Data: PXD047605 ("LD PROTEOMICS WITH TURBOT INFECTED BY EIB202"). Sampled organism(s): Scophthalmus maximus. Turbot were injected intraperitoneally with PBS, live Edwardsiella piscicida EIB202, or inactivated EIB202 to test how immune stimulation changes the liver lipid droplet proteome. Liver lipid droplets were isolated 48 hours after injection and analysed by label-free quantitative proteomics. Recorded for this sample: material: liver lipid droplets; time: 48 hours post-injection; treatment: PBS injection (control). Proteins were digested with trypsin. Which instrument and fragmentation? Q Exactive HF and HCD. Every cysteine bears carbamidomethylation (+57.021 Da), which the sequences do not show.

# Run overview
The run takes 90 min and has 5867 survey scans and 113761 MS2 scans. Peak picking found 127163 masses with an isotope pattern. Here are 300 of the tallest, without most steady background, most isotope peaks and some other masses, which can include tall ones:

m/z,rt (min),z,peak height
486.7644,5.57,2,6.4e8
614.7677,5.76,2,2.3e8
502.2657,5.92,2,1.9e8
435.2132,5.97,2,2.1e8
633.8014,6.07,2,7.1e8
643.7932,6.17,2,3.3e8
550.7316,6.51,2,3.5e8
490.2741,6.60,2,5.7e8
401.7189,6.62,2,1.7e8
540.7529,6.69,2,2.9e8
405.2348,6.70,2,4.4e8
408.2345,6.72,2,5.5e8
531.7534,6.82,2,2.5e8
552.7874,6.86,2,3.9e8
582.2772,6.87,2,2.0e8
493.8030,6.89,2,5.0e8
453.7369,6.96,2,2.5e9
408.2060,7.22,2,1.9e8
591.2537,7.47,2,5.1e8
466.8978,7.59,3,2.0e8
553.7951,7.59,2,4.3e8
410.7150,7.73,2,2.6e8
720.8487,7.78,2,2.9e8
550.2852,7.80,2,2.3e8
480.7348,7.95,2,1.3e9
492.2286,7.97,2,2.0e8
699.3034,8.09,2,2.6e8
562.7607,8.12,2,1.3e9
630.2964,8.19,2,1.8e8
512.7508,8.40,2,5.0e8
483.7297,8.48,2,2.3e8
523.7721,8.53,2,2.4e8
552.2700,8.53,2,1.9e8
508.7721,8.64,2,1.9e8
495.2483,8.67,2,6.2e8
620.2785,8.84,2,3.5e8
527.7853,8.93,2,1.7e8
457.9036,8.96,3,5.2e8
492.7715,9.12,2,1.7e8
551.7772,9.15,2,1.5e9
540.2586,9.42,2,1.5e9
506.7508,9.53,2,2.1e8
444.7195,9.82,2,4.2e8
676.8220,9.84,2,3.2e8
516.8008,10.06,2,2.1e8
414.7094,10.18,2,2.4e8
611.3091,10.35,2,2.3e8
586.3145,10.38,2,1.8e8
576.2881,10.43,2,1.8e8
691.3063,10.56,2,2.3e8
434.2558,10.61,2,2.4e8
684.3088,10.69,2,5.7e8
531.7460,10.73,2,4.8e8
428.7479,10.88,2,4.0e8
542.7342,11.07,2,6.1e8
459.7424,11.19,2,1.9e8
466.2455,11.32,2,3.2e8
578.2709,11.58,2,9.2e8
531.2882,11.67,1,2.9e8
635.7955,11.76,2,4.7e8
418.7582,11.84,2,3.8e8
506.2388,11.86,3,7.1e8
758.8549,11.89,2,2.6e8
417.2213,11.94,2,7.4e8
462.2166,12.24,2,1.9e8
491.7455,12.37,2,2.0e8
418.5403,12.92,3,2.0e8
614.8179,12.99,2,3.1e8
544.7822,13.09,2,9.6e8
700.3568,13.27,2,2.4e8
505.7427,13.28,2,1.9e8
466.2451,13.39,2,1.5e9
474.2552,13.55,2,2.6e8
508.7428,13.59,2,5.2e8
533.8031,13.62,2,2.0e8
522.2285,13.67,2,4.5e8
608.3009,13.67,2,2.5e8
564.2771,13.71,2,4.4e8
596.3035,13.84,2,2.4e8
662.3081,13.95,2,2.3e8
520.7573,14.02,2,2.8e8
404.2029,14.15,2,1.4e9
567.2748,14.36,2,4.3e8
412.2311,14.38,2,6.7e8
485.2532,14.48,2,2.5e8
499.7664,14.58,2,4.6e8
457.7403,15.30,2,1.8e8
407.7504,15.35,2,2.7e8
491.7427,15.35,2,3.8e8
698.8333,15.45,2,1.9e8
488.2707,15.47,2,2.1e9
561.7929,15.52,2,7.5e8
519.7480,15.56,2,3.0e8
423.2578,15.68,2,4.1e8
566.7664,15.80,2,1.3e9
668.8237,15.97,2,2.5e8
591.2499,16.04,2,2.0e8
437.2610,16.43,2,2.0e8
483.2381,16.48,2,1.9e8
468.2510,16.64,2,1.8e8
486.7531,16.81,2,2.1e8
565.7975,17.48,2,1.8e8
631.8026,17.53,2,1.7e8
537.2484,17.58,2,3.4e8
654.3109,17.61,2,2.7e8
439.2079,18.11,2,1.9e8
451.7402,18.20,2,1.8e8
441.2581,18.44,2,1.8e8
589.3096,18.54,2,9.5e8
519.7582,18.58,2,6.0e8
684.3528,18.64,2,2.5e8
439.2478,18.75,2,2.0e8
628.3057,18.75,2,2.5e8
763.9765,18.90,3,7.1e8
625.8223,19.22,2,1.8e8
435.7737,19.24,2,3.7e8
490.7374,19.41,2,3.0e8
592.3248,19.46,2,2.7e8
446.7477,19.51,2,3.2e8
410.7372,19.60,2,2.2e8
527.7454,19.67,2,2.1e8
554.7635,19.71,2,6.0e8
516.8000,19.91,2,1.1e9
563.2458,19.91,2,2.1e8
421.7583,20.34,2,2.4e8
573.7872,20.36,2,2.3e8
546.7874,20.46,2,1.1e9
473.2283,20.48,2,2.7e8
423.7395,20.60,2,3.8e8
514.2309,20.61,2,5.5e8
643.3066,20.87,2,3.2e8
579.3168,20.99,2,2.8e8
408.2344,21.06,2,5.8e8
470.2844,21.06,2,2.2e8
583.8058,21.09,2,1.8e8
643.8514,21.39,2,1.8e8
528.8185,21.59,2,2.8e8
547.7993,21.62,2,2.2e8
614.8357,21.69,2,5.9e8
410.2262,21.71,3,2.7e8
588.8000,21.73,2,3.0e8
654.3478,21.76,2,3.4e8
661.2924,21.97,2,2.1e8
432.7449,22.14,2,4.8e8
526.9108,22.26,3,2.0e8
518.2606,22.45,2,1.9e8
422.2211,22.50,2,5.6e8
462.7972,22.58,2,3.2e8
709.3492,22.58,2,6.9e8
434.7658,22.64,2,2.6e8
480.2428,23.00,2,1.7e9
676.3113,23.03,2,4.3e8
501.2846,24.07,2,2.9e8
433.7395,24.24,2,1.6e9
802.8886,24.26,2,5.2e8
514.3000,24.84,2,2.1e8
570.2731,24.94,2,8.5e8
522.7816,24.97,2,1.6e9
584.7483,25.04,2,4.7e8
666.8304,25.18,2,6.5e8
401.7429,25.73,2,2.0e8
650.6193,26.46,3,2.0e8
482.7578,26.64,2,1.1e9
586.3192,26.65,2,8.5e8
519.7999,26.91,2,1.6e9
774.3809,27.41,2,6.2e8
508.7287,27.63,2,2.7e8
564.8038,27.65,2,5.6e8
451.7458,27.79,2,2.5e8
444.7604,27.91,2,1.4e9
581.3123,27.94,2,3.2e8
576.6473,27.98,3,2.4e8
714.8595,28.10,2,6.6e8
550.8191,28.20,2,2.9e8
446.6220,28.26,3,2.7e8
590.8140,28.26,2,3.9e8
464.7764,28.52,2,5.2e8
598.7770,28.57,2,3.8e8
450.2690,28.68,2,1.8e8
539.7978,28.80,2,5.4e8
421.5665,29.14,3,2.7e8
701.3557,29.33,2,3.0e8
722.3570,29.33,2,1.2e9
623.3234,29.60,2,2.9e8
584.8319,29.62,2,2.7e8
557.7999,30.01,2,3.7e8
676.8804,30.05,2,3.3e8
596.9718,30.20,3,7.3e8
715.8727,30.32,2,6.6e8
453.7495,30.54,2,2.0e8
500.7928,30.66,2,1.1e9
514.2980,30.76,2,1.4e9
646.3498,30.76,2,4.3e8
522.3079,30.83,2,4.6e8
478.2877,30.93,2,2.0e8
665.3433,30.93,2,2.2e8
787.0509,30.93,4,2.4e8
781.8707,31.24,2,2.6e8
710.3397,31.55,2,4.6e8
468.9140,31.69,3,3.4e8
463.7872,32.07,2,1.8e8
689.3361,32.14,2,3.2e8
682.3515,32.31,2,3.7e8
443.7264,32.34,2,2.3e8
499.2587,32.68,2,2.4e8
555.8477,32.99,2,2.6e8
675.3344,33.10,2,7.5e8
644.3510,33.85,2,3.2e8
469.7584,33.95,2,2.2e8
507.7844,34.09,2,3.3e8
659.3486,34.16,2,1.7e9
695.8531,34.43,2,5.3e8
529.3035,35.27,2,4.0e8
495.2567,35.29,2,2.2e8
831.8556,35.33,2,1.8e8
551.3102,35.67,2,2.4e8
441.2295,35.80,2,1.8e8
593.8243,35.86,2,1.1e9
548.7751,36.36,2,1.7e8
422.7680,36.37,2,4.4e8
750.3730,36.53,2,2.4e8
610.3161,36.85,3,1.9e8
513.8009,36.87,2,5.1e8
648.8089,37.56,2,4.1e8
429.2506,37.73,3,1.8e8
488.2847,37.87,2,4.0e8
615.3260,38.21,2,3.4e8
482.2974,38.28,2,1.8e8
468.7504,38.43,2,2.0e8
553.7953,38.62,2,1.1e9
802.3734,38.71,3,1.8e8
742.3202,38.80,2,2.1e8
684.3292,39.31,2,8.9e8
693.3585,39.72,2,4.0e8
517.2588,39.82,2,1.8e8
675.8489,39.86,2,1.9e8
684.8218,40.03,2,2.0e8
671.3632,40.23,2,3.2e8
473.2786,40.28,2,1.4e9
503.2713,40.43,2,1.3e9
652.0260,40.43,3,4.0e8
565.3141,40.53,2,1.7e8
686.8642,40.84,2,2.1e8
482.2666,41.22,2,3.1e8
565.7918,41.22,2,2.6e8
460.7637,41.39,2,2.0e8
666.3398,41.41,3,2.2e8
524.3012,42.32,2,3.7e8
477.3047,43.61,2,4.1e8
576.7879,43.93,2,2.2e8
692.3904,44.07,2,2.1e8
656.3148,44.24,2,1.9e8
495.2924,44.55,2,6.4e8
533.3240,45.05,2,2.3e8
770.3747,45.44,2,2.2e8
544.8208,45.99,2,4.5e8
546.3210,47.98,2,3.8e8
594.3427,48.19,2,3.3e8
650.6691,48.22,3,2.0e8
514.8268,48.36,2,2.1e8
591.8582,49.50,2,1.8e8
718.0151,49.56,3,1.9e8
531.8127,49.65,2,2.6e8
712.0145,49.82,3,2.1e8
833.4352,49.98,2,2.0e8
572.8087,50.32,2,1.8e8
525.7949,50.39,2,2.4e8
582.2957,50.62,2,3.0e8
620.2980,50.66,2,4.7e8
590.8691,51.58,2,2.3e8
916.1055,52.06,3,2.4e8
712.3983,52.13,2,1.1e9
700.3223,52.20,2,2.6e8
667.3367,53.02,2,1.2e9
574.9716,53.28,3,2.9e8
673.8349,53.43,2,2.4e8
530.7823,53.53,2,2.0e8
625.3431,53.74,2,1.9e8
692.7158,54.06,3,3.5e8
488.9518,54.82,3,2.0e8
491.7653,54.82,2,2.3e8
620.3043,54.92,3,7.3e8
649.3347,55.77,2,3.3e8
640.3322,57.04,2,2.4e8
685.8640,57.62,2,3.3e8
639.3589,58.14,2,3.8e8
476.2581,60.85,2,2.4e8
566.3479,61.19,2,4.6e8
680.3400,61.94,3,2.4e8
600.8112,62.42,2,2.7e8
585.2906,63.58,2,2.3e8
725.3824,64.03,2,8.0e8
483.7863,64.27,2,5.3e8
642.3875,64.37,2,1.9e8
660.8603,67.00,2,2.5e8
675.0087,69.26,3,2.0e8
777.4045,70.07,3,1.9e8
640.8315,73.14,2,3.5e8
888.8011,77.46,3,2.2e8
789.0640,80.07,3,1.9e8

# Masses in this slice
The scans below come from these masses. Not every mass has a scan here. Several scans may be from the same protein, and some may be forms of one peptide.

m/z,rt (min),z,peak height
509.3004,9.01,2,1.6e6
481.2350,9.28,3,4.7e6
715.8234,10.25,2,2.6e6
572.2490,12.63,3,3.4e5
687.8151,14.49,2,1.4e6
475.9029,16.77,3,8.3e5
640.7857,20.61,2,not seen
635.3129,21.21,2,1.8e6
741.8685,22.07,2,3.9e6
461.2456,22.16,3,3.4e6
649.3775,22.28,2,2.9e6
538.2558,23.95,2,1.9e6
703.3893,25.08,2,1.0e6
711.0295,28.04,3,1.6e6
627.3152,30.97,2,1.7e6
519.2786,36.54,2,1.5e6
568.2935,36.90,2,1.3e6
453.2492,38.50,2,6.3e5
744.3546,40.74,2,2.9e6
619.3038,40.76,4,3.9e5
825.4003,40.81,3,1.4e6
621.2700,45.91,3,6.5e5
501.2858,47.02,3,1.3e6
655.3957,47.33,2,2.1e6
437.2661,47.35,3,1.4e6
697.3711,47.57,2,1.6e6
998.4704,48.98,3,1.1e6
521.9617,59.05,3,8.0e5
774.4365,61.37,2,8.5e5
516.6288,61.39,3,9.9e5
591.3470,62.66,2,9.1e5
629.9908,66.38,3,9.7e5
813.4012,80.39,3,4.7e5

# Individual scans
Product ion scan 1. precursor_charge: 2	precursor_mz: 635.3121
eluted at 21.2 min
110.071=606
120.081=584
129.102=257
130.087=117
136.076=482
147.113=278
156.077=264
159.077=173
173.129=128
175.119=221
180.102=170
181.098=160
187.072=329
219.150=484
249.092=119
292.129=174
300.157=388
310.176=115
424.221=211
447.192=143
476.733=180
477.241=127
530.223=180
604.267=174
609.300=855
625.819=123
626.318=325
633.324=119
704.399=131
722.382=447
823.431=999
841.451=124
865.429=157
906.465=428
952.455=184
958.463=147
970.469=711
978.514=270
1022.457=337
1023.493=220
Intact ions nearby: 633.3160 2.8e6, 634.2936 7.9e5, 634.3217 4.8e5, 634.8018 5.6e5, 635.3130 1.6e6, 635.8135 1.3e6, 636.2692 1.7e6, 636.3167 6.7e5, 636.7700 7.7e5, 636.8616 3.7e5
Sequence: DAIM(ox)TIGQNYK, probability 99%
Peak assignments: 129.102 is y_1-18, 130.087 is y_1-17, 136.076 is Imm-Y, 147.113 is y_1, 159.077 is a_2, 187.072 is b_2, 249.092 is int(M(ox)T), 300.157 is b_3, 310.176 is y_2, 424.221 is y_3, 447.192 is b_4, 476.733 is y_8-18(2+), 530.223 is b_5-18, 609.300 is y_5, 722.382 is y_6, 823.431 is y_7, 906.465 is y_8-64, 952.455 is y_8-18, 970.469 is y_8

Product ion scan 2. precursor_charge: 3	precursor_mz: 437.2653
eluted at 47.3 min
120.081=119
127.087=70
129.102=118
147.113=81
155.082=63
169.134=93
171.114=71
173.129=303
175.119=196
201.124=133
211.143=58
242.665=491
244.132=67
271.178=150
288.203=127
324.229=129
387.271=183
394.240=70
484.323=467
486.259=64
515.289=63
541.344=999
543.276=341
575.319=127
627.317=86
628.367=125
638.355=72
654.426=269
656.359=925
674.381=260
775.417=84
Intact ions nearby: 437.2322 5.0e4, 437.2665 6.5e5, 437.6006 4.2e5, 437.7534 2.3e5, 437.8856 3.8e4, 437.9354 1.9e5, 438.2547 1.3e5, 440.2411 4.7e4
Sequence: KDELGILGPVIR, probability 99%
Peak assignments: 127.087 is int(GP-28), 155.082 is int(GP), 171.114 is int(LG), 175.119 is y_1, 242.665 is y_4(2+), 244.132 is b_2, 271.178 is y_5(2+), 288.203 is y_2, 387.271 is y_3, 484.323 is y_4, 486.259 is b_4, 541.344 is y_5, 543.276 is b_5, 628.367 is a_6, 638.355 is b_6-18, 654.426 is y_6, 656.359 is b_6

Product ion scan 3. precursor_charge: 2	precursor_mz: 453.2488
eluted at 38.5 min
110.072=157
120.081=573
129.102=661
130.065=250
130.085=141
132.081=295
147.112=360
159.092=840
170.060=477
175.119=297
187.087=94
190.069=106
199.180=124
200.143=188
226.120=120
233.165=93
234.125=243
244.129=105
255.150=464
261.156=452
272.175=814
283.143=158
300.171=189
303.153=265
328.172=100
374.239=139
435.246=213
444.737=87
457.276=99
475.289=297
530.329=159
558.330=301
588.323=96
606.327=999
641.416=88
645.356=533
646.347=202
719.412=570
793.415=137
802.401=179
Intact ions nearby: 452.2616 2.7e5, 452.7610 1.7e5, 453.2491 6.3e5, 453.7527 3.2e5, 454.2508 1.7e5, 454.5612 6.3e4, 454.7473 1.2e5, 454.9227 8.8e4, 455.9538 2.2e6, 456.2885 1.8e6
Sequence: WLMTLNK, probability 99%
Peak assignments: 129.102 is y_1-18, 130.085 is y_1-17, 147.112 is y_1, 159.092 is Imm-W, 244.129 is y_2-17, 261.156 is y_2, 272.175 is a_2, 300.171 is b_2, 374.239 is y_3, 444.737 is p-17(2+), 457.276 is y_4-18, 475.289 is y_4, 588.323 is y_5-18, 606.327 is y_5, 719.412 is y_6

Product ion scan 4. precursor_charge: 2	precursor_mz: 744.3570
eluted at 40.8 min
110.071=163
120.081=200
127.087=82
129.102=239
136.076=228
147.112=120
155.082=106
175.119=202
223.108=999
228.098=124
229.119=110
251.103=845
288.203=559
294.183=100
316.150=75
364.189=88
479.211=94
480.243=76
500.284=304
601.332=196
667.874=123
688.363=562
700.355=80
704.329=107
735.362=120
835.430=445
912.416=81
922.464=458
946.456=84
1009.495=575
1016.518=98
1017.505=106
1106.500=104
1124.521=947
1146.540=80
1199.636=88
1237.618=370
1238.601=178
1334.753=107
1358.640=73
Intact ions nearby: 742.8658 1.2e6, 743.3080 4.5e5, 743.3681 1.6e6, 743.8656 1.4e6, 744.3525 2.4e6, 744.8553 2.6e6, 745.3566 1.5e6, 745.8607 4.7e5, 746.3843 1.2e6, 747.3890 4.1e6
Sequence: SYIDSSFSTPDIR, probability 99%
Peak assignments: 120.081 is Imm-F, 136.076 is Imm-Y, 175.119 is y_1, 223.108 is a_2, 229.119 is int(ID), 251.103 is b_2, 288.203 is y_2, 316.150 is int(IDS), 364.189 is b_3, 479.211 is b_4, 500.284 is y_4, 601.332 is y_5, 688.363 is y_6, 835.430 is y_7, 922.464 is y_8, 1009.495 is y_9, 1124.521 is y_10

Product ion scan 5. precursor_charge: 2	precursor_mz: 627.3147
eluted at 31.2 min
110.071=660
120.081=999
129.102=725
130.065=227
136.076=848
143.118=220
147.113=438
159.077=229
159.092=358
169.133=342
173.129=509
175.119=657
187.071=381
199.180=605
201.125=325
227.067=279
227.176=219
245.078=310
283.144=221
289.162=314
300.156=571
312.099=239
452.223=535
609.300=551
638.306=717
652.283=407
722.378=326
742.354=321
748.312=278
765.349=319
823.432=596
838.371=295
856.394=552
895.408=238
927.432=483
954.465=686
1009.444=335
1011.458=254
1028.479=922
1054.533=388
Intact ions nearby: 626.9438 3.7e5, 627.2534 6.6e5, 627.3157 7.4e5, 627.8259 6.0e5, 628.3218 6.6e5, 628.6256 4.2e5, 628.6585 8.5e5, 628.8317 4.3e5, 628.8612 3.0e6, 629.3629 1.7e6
Against scan 1, this peptide measures about 15.99 Da lighter. The peaks in common include scan 1's b_2, b_3, y_1, y_5, y_6 and y_7. Shifted by that mass: that scan's y_8 to 954.465.
Sequence: DAIMTIGQNYK, probability 99%
Peak assignments: 129.102 is y_1-18, 136.076 is Imm-Y, 147.113 is y_1, 159.077 is a_2, 187.071 is b_2, 300.156 is b_3, 609.300 is y_5, 722.378 is y_6, 823.432 is y_7, 927.432 is b_9-17, 954.465 is y_8

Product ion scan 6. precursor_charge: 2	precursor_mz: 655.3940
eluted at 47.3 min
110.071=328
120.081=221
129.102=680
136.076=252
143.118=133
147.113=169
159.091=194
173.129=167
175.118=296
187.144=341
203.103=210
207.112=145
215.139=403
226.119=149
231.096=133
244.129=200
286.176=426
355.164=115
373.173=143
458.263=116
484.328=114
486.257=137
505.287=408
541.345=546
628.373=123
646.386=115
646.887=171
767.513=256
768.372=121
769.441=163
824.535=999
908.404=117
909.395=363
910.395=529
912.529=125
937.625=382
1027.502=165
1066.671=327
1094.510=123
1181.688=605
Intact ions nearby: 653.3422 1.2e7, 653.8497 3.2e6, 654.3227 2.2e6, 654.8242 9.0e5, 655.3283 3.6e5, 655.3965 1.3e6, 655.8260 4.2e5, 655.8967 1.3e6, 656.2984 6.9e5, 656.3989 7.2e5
The same neutral mass as scan 2, at another charge and at about the same time. The peaks in common include that scan's b_2, b_4, y_1, y_4 and y_5.
Sequence: KDELGILGPVIR, probability 99%
Peak assignments: 175.118 is y_1, 226.119 is b_2-18, 244.129 is b_2, 355.164 is b_3-18, 373.173 is b_3, 458.263 is a_4, 484.328 is y_4, 486.257 is b_4, 541.345 is y_5, 646.386 is p-18(2+), 646.887 is p-17(2+), 767.513 is y_7, 769.441 is b_7, 824.535 is y_8, 937.625 is y_9, 1066.671 is y_10, 1181.688 is y_11

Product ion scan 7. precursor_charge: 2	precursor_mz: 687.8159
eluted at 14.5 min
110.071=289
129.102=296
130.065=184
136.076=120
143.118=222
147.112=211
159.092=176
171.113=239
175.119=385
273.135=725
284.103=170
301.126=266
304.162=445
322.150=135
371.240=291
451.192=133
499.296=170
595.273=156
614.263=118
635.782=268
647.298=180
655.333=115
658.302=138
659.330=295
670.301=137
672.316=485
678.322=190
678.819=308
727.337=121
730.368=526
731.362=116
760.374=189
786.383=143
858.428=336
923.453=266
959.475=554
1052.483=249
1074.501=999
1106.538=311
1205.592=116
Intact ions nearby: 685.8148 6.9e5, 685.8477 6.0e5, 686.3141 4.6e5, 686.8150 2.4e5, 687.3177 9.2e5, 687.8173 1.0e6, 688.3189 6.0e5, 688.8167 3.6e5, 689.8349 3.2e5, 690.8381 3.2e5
Sequence: NWDTQACQPVR, probability 99%
Peak assignments: 159.092 is Imm-W, 175.119 is y_1, 273.135 is a_2, 284.103 is b_2-17, 301.126 is b_2, 371.240 is y_3, 499.296 is y_4, 659.330 is y_5, 730.368 is y_6, 858.428 is y_7, 959.475 is y_8, 1074.501 is y_9

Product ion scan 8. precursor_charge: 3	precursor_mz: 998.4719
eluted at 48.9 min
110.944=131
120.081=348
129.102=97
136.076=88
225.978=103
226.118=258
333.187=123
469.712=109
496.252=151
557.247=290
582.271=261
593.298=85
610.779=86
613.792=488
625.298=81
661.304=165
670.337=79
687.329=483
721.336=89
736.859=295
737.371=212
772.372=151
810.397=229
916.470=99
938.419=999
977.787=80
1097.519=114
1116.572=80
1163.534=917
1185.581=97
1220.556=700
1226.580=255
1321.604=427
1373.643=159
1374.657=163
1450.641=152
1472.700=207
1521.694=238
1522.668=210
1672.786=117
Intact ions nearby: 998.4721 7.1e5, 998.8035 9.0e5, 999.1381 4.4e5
Sequence: SGHFQPGVSSLEFVAETGPQPSEEYGTR, probability 99%
Peak assignments: 120.081 is Imm-F, 136.076 is Imm-Y, 226.118 is int(QP), 333.187 is y_3, 469.712 is y_8(2+), 496.252 is y_4, 557.247 is b_5, 582.271 is y_10(2+), 610.779 is y_11(2+), 613.792 is b_12(2+), 625.298 is y_5, 661.304 is y_12(2+), 687.329 is b_13(2+), 736.859 is b_14(2+), 772.372 is b_15(2+), 810.397 is b_8, 938.419 is y_8, 1097.519 is b_11, 1163.534 is y_10, 1220.556 is y_11, 1226.580 is b_12, 1321.604 is y_12, 1373.643 is b_13, 1374.657 is b_13 isotope, 1450.641 is y_13, 1472.700 is b_14, 1521.694 is y_14, 1672.786 is b_16

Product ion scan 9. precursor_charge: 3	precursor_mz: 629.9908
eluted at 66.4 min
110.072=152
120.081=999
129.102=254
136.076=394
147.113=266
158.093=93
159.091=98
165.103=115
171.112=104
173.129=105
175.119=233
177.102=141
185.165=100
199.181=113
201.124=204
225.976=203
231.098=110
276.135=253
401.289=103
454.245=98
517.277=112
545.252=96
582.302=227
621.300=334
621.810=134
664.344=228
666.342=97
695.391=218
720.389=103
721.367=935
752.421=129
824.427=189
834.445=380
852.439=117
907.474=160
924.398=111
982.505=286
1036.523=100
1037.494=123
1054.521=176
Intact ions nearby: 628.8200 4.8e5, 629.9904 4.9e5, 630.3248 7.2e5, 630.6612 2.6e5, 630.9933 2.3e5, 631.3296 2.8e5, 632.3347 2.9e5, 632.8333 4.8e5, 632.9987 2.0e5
Sequence: PGLWQLETEIGFNQQK, probability 99%
Peak assignments: 120.081 is Imm-F, 129.102 is y_1-18, 147.113 is y_1, 159.091 is Imm-W, 171.112 is int(GL), 231.098 is int(ET), 454.245 is b_4, 517.277 is y_4, 582.302 is b_5, 664.344 is y_5, 695.391 is b_6, 721.367 is y_6, 824.427 is b_7, 834.445 is y_7, 907.474 is b_8-18, 1036.523 is b_9-18, 1037.494 is b_9-17, 1054.521 is b_9

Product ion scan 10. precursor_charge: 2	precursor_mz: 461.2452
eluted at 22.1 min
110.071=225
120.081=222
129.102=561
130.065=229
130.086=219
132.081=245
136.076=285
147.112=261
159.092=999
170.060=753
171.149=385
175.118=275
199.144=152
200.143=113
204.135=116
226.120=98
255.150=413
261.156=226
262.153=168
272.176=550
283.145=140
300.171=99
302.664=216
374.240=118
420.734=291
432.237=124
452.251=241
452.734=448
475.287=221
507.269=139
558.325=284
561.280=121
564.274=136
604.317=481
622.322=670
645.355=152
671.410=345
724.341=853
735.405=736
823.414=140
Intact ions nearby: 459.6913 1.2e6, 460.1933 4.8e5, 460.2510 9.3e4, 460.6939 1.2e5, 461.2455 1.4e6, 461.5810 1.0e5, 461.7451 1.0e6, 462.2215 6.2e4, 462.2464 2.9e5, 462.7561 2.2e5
Compared with scan 3, this peptide measures about 15.99 Da heavier. Shared peaks include that scan's b_2, y_1, y_2, y_3 and y_4. Moved by the same mass: scan 3's y_5 to 622.322, y_6 to 735.405.
Sequence: WLM(ox)TLNK, probability 99%
Peak assignments: 129.102 is y_1-18, 130.086 is y_1-17, 147.112 is y_1, 159.092 is Imm-W, 261.156 is y_2, 272.176 is a_2, 300.171 is b_2, 302.664 is y_5-18(2+), 374.240 is y_3, 452.734 is p-17(2+), 475.287 is y_4, 558.325 is y_5-64, 604.317 is y_5-18, 622.322 is y_5, 671.410 is y_6-64, 735.405 is y_6

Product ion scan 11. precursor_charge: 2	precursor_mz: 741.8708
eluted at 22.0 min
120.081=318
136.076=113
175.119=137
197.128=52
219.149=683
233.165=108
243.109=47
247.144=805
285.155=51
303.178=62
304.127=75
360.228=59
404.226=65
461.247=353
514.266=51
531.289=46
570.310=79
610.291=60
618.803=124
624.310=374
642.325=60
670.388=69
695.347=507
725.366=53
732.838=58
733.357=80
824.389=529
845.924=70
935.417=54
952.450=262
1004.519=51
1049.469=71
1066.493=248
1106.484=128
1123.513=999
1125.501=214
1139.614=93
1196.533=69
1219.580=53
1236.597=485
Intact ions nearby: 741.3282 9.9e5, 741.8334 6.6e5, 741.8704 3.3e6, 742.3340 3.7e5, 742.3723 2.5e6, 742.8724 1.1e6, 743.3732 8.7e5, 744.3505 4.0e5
Sequence: VFLGNQEAYGTQR, probability 99%
Peak assignments: 120.081 is Imm-F, 136.076 is Imm-Y, 175.119 is y_1, 219.149 is a_2, 243.109 is int(NQ), 247.144 is b_2, 285.155 is int(LGN), 303.178 is y_2, 360.228 is b_3, 404.226 is y_3, 461.247 is y_4, 514.266 is b_5-17, 531.289 is b_5, 610.291 is y_11-17(2+), 618.803 is y_11(2+), 624.310 is y_5, 642.325 is b_6-17, 695.347 is y_6, 733.357 is p-17(2+), 824.389 is y_7, 935.417 is y_8-17, 952.450 is y_8, 1049.469 is y_9-17, 1066.493 is y_9, 1106.484 is y_10-17, 1123.513 is y_10, 1219.580 is y_11-17, 1236.597 is y_11

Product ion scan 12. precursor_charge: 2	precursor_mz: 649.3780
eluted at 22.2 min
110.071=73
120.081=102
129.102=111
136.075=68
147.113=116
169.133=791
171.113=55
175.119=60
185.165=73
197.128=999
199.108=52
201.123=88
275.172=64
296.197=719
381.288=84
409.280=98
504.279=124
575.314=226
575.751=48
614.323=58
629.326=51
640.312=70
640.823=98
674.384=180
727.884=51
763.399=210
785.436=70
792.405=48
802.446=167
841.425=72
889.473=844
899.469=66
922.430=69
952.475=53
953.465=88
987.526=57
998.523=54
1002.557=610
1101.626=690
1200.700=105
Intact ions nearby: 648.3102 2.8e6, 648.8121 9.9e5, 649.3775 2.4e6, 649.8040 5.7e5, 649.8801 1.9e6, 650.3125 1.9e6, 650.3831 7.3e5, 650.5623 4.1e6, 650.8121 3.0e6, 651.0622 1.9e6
Sequence: PVVISQVATQGAK, probability 99%
Peak assignments: 129.102 is y_1-18, 147.113 is y_1, 169.133 is a_2, 171.113 is int(VA), 197.128 is b_2, 201.123 is y_2-17, 275.172 is y_3, 296.197 is b_3, 381.288 is a_4, 409.280 is b_4, 504.279 is y_5, 575.314 is y_6, 674.384 is y_7, 802.446 is y_8, 889.473 is y_9, 1002.557 is y_10, 1101.626 is y_11, 1200.700 is y_12

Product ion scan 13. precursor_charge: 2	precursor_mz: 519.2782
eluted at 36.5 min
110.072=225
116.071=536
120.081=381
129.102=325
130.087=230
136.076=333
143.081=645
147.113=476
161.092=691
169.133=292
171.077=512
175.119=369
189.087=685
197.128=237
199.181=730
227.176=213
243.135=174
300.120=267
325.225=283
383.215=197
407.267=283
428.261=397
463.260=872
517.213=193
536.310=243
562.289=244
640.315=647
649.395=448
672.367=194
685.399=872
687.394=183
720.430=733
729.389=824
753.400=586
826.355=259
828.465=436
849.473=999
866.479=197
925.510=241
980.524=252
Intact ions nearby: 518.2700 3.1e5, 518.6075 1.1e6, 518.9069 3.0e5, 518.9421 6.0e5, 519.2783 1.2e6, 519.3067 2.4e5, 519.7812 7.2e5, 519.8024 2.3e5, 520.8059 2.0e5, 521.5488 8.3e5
Sequence: STEALEFIK, probability 99%
Peak assignments: 120.081 is Imm-F, 129.102 is y_1-18, 130.087 is y_1-17, 147.113 is y_1, 161.092 is a_2, 171.077 is b_2-18, 189.087 is b_2, 300.120 is b_3-18, 407.267 is y_3, 536.310 is y_4, 649.395 is y_5, 720.430 is y_6, 849.473 is y_7
Looks chimeric with: LLESMNLIQEHAR (3+), giving 175.119 is y_1, 227.176 is b_2, 383.215 is y_3, 640.315 is y_5, 753.400 is y_6, 980.524 is y_8

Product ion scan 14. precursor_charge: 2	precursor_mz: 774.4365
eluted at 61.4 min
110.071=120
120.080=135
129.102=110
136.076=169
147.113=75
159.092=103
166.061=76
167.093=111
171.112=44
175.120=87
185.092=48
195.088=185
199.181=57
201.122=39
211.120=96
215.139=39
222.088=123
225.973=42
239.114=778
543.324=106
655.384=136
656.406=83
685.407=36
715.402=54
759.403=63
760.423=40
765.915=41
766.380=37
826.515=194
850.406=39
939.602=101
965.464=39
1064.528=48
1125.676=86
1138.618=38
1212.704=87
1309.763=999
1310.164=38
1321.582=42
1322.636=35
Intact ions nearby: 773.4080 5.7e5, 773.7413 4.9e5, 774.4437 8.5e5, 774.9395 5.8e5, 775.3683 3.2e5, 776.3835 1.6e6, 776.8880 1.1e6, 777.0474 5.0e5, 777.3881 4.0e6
Sequence: THPSWLGLLGPTLR, probability 99%
Peak assignments: 110.071 is Imm-H, 159.092 is Imm-W, 171.112 is int(LG), 175.120 is y_1, 185.092 is int(PS), 211.120 is a_2, 215.139 is int(TL), 239.114 is b_2, 543.324 is y_5, 655.384 is y_12(2+), 656.406 is y_6, 715.402 is y_13-17(2+), 826.515 is y_8, 939.602 is y_9, 1125.676 is y_10, 1212.704 is y_11, 1309.763 is y_12

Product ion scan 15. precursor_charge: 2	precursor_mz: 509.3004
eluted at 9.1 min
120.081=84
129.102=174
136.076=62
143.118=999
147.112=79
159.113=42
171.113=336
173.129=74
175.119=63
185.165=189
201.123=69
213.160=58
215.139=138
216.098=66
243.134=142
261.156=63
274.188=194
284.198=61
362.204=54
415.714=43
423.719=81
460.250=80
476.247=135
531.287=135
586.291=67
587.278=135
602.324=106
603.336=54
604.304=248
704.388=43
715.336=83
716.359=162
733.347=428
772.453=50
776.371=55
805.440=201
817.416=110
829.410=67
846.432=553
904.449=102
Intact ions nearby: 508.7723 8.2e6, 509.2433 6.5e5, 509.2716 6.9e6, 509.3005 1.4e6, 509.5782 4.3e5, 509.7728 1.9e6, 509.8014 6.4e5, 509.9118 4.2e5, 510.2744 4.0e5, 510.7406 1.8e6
Sequence: VITTTAVGQK, probability 90%
Peak assignments: 129.102 is y_1-18, 147.112 is y_1, 185.165 is a_2, 213.160 is b_2, 603.336 is y_6, 704.388 is y_7, 805.440 is y_8
Looks chimeric with: GILEQNTNK (2+), giving 171.113 is b_2, 261.156 is y_2, 284.198 is b_3, 362.204 is y_3, 476.247 is y_4, 604.304 is y_5, 733.347 is y_6, 846.432 is y_7

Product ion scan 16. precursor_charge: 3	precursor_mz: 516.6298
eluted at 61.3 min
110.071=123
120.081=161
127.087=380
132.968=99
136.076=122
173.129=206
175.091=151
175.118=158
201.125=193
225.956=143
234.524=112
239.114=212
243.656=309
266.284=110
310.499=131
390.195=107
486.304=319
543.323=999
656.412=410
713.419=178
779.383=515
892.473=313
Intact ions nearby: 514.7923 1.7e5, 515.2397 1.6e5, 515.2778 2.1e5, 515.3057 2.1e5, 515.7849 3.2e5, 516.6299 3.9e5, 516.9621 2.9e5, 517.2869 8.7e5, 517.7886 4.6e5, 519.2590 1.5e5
Same neutral mass as scan 14, at another charge and at about the same time. Shared peaks include scan 14's b_2, y_1, y_5 and y_6.
Sequence: THPSWLGLLGPTLR, probability 90%
Peak assignments: 110.071 is Imm-H, 175.118 is y_1, 239.114 is b_2, 243.656 is y_4(2+), 390.195 is b_7(2+), 486.304 is y_4, 543.323 is y_5, 656.412 is y_6, 779.383 is b_7, 892.473 is b_8

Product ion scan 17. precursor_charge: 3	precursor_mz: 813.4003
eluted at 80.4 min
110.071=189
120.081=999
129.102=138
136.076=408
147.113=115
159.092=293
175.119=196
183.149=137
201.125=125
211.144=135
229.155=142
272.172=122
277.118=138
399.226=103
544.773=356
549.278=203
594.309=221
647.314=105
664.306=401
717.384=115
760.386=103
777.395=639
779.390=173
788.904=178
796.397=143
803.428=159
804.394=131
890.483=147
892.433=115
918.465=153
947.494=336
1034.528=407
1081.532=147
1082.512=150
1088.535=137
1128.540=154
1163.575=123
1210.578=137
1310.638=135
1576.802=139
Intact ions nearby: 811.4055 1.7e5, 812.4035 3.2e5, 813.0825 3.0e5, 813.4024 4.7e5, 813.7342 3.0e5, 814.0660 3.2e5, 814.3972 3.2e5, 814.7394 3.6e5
Sequence: PISTPWNFGQFESGILDTCLR, probability 99%
Peak assignments: 120.081 is Imm-F, 159.092 is Imm-W, 175.119 is y_1, 183.149 is a_2, 201.125 is int(IS), 211.144 is b_2, 277.118 is int(FE), 399.226 is b_4, 549.278 is y_4, 647.314 is y_11-17(2+), 664.306 is y_5, 777.395 is y_6, 796.397 is b_7, 890.483 is y_7, 947.494 is y_8, 1034.528 is y_9, 1128.540 is b_10, 1163.575 is y_10, 1310.638 is y_11

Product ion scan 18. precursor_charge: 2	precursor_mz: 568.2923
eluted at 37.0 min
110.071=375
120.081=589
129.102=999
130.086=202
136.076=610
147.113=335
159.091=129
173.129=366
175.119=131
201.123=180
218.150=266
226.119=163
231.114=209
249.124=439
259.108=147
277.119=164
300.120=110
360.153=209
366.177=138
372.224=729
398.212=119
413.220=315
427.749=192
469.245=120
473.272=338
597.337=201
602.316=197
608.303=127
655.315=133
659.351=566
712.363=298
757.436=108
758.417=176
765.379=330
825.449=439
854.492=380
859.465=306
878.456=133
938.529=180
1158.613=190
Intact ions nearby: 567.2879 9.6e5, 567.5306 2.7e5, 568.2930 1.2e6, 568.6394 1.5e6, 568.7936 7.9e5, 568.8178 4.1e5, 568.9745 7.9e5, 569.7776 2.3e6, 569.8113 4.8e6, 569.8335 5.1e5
Sequence: EFTVWTPQK, probability 99%
Peak assignments: 120.081 is Imm-F, 129.102 is y_1-18, 130.086 is y_1-17, 147.113 is y_1, 159.091 is Imm-W, 249.124 is a_2, 259.108 is b_2-18, 277.119 is b_2, 360.153 is b_3-18, 372.224 is y_3, 473.272 is y_4, 659.351 is y_5, 758.417 is y_6, 859.465 is y_7
Looks chimeric with: KSETVGYILDHIEAK (3+), giving 218.150 is y_2, 597.337 is y_5, 602.316 is b_6, 712.363 is y_6, 765.379 is b_7, 825.449 is y_7, 878.456 is b_8, 938.529 is y_8, 1158.613 is y_10

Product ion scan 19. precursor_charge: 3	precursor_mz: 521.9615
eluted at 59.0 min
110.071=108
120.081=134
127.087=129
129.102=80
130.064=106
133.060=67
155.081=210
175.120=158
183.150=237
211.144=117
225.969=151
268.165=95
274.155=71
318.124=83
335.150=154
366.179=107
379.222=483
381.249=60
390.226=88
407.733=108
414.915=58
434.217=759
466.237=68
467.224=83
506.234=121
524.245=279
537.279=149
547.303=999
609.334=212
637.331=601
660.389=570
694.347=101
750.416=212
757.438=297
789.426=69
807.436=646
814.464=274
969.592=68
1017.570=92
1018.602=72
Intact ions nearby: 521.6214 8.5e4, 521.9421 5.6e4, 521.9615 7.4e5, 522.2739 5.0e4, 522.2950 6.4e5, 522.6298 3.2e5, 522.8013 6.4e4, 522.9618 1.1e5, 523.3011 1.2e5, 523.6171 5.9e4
Sequence: DIHTGLIGPLLVCR, probability 99%
Peak assignments: 110.071 is Imm-H, 127.087 is int(GP-28), 155.081 is int(GP), 175.120 is y_1, 183.150 is int(PL-28), 211.144 is int(PL), 268.165 is int(IGP), 274.155 is y_4(2+), 318.124 is y_2-17, 335.150 is y_2, 366.179 is b_3, 379.222 is y_6(2+), 381.249 is int(LIGP), 407.733 is y_7(2+), 434.217 is y_3, 467.224 is b_4, 506.234 is b_5-18, 524.245 is b_5, 547.303 is y_4, 609.334 is a_6, 637.331 is b_6, 660.389 is y_5, 750.416 is b_7, 757.438 is y_6, 789.426 is b_8-18, 807.436 is b_8, 814.464 is y_7, 1017.570 is b_10

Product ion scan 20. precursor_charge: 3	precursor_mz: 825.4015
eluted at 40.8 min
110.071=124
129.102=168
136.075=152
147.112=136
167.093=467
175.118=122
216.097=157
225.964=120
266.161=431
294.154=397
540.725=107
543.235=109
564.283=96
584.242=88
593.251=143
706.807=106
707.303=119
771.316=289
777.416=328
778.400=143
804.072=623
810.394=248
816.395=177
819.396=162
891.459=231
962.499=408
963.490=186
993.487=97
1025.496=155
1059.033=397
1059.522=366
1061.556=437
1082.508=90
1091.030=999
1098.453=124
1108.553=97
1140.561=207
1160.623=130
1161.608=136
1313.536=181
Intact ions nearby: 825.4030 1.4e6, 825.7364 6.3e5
Sequence: APETEDQPTESQVVANPEQYIK picked at isotope +1, probability 90%
Peak assignments: 129.102 is y_1-18, 136.075 is Imm-Y, 147.112 is y_1, 543.235 is int(PTESQ), 771.316 is b_7, 777.416 is y_6, 819.396 is p-17(3+), 891.459 is y_7, 962.499 is y_8, 1061.556 is y_9, 1098.453 is b_10, 1160.623 is y_10, 1313.536 is b_12

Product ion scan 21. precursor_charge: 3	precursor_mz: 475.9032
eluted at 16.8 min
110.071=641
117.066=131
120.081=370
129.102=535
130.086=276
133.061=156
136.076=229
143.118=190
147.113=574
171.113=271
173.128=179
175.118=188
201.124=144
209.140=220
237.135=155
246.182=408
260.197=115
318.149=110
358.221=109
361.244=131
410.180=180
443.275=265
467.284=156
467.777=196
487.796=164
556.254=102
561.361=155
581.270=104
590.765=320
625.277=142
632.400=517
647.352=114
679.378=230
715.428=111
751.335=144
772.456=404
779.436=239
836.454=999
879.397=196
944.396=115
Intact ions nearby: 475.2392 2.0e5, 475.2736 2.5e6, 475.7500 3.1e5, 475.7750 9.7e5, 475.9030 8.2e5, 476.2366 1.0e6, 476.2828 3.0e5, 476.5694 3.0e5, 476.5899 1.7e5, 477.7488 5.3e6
Sequence: HVEAGMHGFVDVK, probability 90%
Peak assignments: 110.071 is Imm-H, 120.081 is Imm-F, 129.102 is y_1-18, 130.086 is y_1-17, 147.113 is y_1, 209.140 is a_2, 237.135 is b_2, 246.182 is y_2, 410.180 is b_8(2+), 590.765 is b_11(2+), 625.277 is b_6
Looks chimeric with: IGM(ox)ATVTLK (2+), giving 171.113 is b_2, 260.197 is y_2, 318.149 is b_3, 361.244 is y_3, 561.361 is y_5, 632.400 is y_6, 779.436 is y_7, 836.454 is y_8

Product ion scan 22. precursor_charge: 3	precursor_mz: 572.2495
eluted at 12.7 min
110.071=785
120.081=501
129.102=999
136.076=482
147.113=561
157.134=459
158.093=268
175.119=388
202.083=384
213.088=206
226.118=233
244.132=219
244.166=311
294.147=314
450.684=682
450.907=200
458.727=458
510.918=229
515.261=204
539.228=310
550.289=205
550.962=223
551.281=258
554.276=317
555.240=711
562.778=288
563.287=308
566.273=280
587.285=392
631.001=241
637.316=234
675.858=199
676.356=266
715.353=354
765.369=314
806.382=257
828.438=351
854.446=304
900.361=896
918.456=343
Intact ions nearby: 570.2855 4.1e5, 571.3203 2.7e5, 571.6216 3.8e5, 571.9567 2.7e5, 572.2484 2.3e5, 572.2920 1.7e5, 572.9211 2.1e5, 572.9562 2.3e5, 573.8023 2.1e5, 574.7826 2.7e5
Sequence: VPSM(ox)VGPMPDESHCR, probability 30%; else VPSMVGPM(ox)PDESHCR, probability 10%
Peak assignments, taking the likeliest candidate: 110.071 is Imm-H, 158.093 is y_1-17, 175.119 is y_1, 450.684 is y_7(2+), 539.228 is y_14(3+), 587.285 is b_6, 900.361 is y_7

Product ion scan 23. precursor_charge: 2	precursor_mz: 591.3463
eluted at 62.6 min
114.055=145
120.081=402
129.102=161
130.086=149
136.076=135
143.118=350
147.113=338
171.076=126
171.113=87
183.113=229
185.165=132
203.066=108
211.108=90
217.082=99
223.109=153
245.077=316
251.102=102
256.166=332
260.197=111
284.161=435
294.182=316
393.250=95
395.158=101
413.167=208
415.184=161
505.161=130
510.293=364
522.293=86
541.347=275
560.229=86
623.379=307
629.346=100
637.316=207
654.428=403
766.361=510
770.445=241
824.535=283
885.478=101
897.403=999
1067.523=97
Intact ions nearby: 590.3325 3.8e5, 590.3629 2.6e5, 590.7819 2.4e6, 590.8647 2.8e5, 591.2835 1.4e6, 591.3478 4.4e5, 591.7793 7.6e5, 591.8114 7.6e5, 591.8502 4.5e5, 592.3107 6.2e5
Compared with scan 6, this peptide measures about 128.10 Da lighter. The peaks in common include that scan's y_5 and y_8. Moved by the same mass: that scan's b_3 to 245.077 (b_2 here).
Sequence: DELGILGPVIR, probability 99%
Peak assignments: 217.082 is a_2, 245.077 is b_2, 415.184 is b_4, 541.347 is y_5, 654.428 is y_6, 824.535 is y_8

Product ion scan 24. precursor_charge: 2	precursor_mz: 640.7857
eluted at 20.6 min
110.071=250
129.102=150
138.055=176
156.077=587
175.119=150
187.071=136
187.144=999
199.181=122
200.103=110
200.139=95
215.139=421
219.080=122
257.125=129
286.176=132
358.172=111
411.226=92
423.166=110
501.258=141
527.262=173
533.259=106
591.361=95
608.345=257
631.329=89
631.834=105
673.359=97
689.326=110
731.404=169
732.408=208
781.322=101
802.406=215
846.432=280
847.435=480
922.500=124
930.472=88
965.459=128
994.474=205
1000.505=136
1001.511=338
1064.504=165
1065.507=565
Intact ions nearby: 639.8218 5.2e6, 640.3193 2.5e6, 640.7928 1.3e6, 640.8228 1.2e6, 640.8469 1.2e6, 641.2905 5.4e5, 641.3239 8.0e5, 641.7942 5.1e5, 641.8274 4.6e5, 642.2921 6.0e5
Sequence: ADEYEYVTYK, probability 90%
Peak assignments: 129.102 is y_1-18, 187.071 is b_2, 411.226 is y_3, 673.359 is y_5, 802.406 is y_6, 965.459 is y_7

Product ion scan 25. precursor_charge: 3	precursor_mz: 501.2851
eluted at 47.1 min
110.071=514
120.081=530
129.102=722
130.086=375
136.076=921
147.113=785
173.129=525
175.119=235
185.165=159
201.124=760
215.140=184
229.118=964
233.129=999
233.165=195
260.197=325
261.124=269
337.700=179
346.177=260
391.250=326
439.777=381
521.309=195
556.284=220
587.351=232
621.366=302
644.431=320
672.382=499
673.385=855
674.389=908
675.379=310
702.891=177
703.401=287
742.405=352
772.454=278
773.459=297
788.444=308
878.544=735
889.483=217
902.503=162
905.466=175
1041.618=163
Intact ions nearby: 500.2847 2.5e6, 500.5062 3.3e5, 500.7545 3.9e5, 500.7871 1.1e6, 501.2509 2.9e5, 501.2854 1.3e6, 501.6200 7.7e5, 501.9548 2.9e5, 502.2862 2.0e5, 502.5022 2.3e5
Sequence: PYSIYPHGLTILK, probability 99%
Peak assignments: 110.071 is Imm-H, 129.102 is y_1-18, 130.086 is y_1-17, 136.076 is Imm-Y, 147.113 is y_1, 173.129 is int(SI-28), 201.124 is int(SI), 215.140 is int(LT), 233.129 is a_2, 260.197 is y_2, 261.124 is b_2, 391.250 is y_7(2+), 439.777 is y_8(2+), 521.309 is y_9(2+), 556.284 is b_10-18(2+), 621.366 is y_11(2+), 644.431 is y_6, 702.891 is y_12(2+), 878.544 is y_8, 1041.618 is y_9

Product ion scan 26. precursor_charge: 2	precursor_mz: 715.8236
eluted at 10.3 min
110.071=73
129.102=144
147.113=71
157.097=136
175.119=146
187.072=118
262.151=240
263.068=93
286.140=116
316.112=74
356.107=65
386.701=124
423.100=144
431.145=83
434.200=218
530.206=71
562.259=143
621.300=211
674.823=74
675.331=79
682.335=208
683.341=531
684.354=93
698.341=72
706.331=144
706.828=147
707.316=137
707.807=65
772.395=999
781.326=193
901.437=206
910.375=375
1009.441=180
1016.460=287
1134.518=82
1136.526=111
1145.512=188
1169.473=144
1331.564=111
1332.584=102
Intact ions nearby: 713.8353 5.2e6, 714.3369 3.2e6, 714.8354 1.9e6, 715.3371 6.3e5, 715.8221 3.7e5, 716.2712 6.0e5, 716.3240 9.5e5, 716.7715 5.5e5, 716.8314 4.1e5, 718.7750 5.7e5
Sequence: VGEEDEPLQGDSR, probability 99%
Peak assignments: 129.102 is a_2, 157.097 is b_2, 175.119 is y_1, 187.072 is int(GE), 262.151 is y_2, 286.140 is b_3, 316.112 is int(GEE), 386.701 is y_7(2+), 434.200 is y_4, 530.206 is b_5, 562.259 is y_5, 675.331 is y_6, 706.828 is p-18(2+), 707.316 is p-17(2+), 772.395 is y_7, 901.437 is y_8, 1016.460 is y_9, 1145.512 is y_10, 1331.564 is y_12

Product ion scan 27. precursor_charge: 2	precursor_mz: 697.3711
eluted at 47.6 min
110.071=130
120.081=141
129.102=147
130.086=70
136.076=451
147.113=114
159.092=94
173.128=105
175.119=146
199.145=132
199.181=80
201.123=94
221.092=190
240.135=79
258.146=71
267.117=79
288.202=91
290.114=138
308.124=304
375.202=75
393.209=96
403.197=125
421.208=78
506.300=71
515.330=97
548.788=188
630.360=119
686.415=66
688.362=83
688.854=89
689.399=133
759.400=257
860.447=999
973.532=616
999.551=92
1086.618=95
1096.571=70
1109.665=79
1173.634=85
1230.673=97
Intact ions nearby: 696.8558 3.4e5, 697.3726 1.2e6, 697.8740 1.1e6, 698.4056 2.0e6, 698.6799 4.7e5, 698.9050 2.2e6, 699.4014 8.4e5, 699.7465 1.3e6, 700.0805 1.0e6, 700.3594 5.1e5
Sequence: YGSLLTEDNLIR, probability 99%
Peak assignments: 136.076 is Imm-Y, 173.128 is int(SL-28), 175.119 is y_1, 201.123 is int(SL), 221.092 is b_2, 240.135 is int(GSL-18), 258.146 is int(GSL), 288.202 is y_2, 290.114 is b_3-18, 308.124 is b_3, 403.197 is b_4-18, 421.208 is b_4, 515.330 is y_4, 630.360 is y_5, 688.362 is p-18(2+), 688.854 is p-17(2+), 759.400 is y_6, 860.447 is y_7, 973.532 is y_8, 1086.618 is y_9, 1230.673 is y_11

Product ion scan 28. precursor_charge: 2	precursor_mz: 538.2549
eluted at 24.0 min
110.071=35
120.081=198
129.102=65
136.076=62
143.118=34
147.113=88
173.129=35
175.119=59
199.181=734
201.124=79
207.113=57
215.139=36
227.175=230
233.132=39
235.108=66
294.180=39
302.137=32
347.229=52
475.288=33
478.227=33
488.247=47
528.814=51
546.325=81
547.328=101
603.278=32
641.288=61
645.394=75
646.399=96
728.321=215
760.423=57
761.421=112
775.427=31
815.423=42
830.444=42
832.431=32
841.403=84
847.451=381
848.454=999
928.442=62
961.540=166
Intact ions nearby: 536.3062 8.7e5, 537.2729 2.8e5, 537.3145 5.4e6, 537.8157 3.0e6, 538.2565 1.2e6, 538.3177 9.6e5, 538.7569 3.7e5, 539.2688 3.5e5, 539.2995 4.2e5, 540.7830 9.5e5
Sequence: FSISYSTDR, probability 99%
Peak assignments: 120.081 is Imm-F, 136.076 is Imm-Y, 175.119 is y_1, 207.113 is a_2, 235.108 is b_2, 478.227 is y_4, 641.288 is y_5, 728.321 is y_6, 841.403 is y_7, 928.442 is y_8
Looks chimeric with: LLSDVAQTVK (2+), giving 147.113 is y_1, 227.175 is b_2, 347.229 is y_3, 475.288 is y_4, 546.325 is y_5, 645.394 is y_6, 760.423 is y_7, 847.451 is y_8

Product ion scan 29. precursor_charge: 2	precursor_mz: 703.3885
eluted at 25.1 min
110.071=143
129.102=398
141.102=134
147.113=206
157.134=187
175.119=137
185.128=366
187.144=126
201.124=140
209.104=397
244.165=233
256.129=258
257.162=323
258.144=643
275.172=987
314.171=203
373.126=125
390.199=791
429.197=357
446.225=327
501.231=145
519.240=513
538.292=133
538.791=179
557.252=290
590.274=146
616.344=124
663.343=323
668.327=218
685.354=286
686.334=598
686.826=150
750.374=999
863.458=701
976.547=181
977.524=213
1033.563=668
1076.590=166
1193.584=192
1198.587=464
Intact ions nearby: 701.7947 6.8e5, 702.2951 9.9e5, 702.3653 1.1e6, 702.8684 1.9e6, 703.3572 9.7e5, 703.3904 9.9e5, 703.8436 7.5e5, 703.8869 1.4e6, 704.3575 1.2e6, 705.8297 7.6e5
Sequence: VSSVGLISGSTATAR, probability 90%
Peak assignments: 175.119 is y_1, 256.129 is b_3-18, 258.144 is int(ISG), 663.343 is y_7, 750.374 is y_8, 863.458 is y_9, 976.547 is y_10, 1033.563 is y_11

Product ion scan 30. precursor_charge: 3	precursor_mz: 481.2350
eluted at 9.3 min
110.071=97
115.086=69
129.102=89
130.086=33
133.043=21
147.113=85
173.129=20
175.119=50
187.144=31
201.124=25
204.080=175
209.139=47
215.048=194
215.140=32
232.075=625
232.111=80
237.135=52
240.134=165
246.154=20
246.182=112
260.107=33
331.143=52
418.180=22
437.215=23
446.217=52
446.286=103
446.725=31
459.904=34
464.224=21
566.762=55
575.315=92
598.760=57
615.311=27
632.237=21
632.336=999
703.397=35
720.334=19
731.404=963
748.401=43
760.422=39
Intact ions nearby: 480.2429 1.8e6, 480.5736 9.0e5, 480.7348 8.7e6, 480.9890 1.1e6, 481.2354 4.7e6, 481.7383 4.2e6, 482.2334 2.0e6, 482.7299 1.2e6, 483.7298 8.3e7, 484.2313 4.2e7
Compared with scan 21, the neutral mass is about 16.00 Da heavier. Recurring here: that scan's b_2, y_1 and y_2. Shifted by that mass, divided by the ion's charge: scan 21's b_8(2+) to 418.180, b_11(2+) to 598.760.
Sequence: HVEAGM(ox)HGFVDVK, probability 90%
Peak assignments: 110.071 is Imm-H, 129.102 is y_1-18, 130.086 is y_1-17, 147.113 is y_1, 209.139 is a_2, 237.135 is b_2, 246.182 is y_2, 418.180 is b_8(2+), 437.215 is b_4, 459.904 is p-64(3+), 598.760 is b_11(2+)

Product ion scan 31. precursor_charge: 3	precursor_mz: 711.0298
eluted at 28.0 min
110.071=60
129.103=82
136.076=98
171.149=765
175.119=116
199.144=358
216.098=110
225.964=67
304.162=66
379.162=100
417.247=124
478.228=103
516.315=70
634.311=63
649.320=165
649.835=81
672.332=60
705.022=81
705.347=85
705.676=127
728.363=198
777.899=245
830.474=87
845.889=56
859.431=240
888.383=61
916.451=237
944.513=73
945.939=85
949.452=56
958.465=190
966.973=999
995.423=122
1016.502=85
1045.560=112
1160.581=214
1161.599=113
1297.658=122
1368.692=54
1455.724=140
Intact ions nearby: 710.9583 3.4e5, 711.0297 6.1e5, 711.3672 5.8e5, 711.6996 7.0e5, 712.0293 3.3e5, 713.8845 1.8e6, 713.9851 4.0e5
Sequence: VVTNYVSAHDTNSNLVIER, probability 99%
Peak assignments: 110.071 is Imm-H, 136.076 is Imm-Y, 171.149 is a_2, 175.119 is y_1, 199.144 is b_2, 216.098 is int(TN), 304.162 is y_2, 379.162 is int(TNY), 417.247 is y_3, 478.228 is int(VTNY), 516.315 is y_4, 705.022 is p-18(3+), 728.363 is y_13(2+), 777.899 is y_14(2+), 830.474 is y_7, 859.431 is y_15(2+), 916.451 is y_16(2+), 944.513 is y_8, 958.465 is y_17-17(2+), 966.973 is y_17(2+), 1016.502 is y_18(2+), 1045.560 is y_9, 1160.581 is y_10, 1297.658 is y_11, 1368.692 is y_12, 1455.724 is y_13

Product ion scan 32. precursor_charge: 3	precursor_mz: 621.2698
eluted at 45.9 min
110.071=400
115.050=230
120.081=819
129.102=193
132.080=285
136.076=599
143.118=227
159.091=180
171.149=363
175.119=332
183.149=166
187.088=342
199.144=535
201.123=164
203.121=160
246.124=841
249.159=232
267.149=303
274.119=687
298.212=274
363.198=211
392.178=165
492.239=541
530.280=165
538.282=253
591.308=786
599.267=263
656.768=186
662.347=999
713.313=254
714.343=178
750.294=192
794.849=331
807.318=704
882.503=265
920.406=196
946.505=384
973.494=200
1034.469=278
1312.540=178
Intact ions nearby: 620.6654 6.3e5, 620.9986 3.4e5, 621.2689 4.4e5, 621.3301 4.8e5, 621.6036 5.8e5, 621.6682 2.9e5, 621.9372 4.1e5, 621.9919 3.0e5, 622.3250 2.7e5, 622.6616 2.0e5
Sequence: SWYLDYNIGHYCDR, probability 99%
Peak assignments: 110.071 is Imm-H, 136.076 is Imm-Y, 159.091 is Imm-W, 175.119 is y_1, 246.124 is a_2, 274.119 is b_2, 599.267 is y_9(2+), 656.768 is y_10(2+), 713.313 is y_11(2+), 750.294 is y_5, 794.849 is y_12(2+), 807.318 is y_6, 920.406 is y_7, 1312.540 is y_10
Looks chimeric with: VVVVGIGNSGSDIAVETSR (3+), giving 199.144 is b_2, 298.212 is b_3, 363.198 is y_3, 492.239 is y_4, 591.308 is y_5, 662.347 is y_6, 882.503 is b_10

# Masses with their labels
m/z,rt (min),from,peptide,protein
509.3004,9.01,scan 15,VITTTAVGQK,Protein-glutamine gamma-glutamyltransferase 2 (A0A6A4SR39)
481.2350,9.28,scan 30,HVEAGM(ox)HGFVDVK,ferroxidase (A0A8D3AH48)
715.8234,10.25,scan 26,VGEEDEPLQGDSR,ferroxidase (A0A8D3AH48)
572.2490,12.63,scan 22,VPSM(ox)VGPMPDESHCR (only a guess),"ferroxidase (A0A8D3AH48), if the peptide is right"
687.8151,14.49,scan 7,NWDTQACQPVR,Protein-glutamine gamma-glutamyltransferase 2 (A0A6A4SR39)
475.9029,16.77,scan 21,HVEAGMHGFVDVK,ferroxidase (A0A8D3AH48)
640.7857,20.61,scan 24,ADEYEYVTYK,ferroxidase (A0A8D3AH48)
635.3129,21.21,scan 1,DAIM(ox)TIGQNYK,Eukaryotic translation initiation factor 4E (A0A2U9CGI3)
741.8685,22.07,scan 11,VFLGNQEAYGTQR,ferroxidase (A0A8D3AH48)
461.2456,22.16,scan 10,WLM(ox)TLNK,Eukaryotic translation initiation factor 4E (A0A2U9CGI3)
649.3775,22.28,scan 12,PVVISQVATQGAK,ferroxidase (A0A8D3AH48)
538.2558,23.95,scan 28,FSISYSTDR,ferroxidase (A0A8D3AH48)
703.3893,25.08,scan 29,VSSVGLISGSTATAR,ferroxidase (A0A8D3AH48)
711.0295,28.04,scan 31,VVTNYVSAHDTNSNLVIER,Protein-glutamine gamma-glutamyltransferase 2 (A0A6A4SR39)
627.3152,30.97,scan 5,DAIMTIGQNYK,Eukaryotic translation initiation factor 4E (A0A2U9CGI3)
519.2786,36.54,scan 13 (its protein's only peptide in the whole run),STEALEFIK,Putative BSD domain-containing protein 1 (A0A2U9CJJ8) (rests on one peptide)
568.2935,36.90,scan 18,EFTVWTPQK,ferroxidase (A0A8D3AH48)
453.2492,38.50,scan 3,WLMTLNK,Eukaryotic translation initiation factor 4E (A0A2U9CGI3)
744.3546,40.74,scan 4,SYIDSSFSTPDIR,ferroxidase (A0A8D3AH48)
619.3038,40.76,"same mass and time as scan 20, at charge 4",APETEDQPTESQVVANPEQYIK picked at isotope +1,Eukaryotic translation initiation factor 4E (A0A2U9CGI3)
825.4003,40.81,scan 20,APETEDQPTESQVVANPEQYIK picked at isotope +1,Eukaryotic translation initiation factor 4E (A0A2U9CGI3)
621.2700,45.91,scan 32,SWYLDYNIGHYCDR,ferroxidase (A0A8D3AH48)
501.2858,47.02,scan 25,PYSIYPHGLTILK,ferroxidase (A0A8D3AH48)
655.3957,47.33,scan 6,KDELGILGPVIR,ferroxidase (A0A8D3AH48)
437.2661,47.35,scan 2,KDELGILGPVIR,ferroxidase (A0A8D3AH48)
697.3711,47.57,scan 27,YGSLLTEDNLIR,Protein-glutamine gamma-glutamyltransferase 2 (A0A6A4SR39)
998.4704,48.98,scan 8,SGHFQPGVSSLEFVAETGPQPSEEYGTR,Protein-glutamine gamma-glutamyltransferase 2 (A0A6A4SR39)
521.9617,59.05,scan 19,DIHTGLIGPLLVCR,ferroxidase (A0A8D3AH48)
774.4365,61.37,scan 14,THPSWLGLLGPTLR,ferroxidase (A0A8D3AH48)
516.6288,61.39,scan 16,THPSWLGLLGPTLR,ferroxidase (A0A8D3AH48)
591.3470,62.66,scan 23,DELGILGPVIR,ferroxidase (A0A8D3AH48)
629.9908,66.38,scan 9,PGLWQLETEIGFNQQK,ferroxidase (A0A8D3AH48)
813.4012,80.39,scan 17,PISTPWNFGQFESGILDTCLR,Protein-glutamine gamma-glutamyltransferase 2 (A0A6A4SR39)

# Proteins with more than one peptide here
- Scans 1, 3, 5, 10 and 20: 3 peptides of Eukaryotic translation initiation factor 4E (SMAX5B_017988, A0A2U9CGI3). These scans cover residues 31-52, 129-135 and 190-200 of its 233 residues.
- Scans 2, 4, 6, 9, 11, 12, 14, 16, 18, 19, 21, 23, 24, 25, 26, 28, 29, 30 and 32: 16 peptides of ferroxidase (f5, A0A8D3AH48). These scans cover residues 83-96, 294-308, 326-338, 425-436, 454-466, 495-507, 564-577, 710-718, 1382-1391, 1461-1473, 1578-1591, 1720-1735, 1805-1817, 1828-1836 and 1852-1864 of its 2060 residues. Scan 22 may belong here too.
- Scans 7, 8, 15, 17, 27 and 31: 6 peptides of Protein-glutamine gamma-glutamyltransferase 2 (F2P81_012907, A0A6A4SR39). These scans cover residues 142-169, 262-282, 350-360, 384-402, 501-510 and 637-648 of its 771 residues.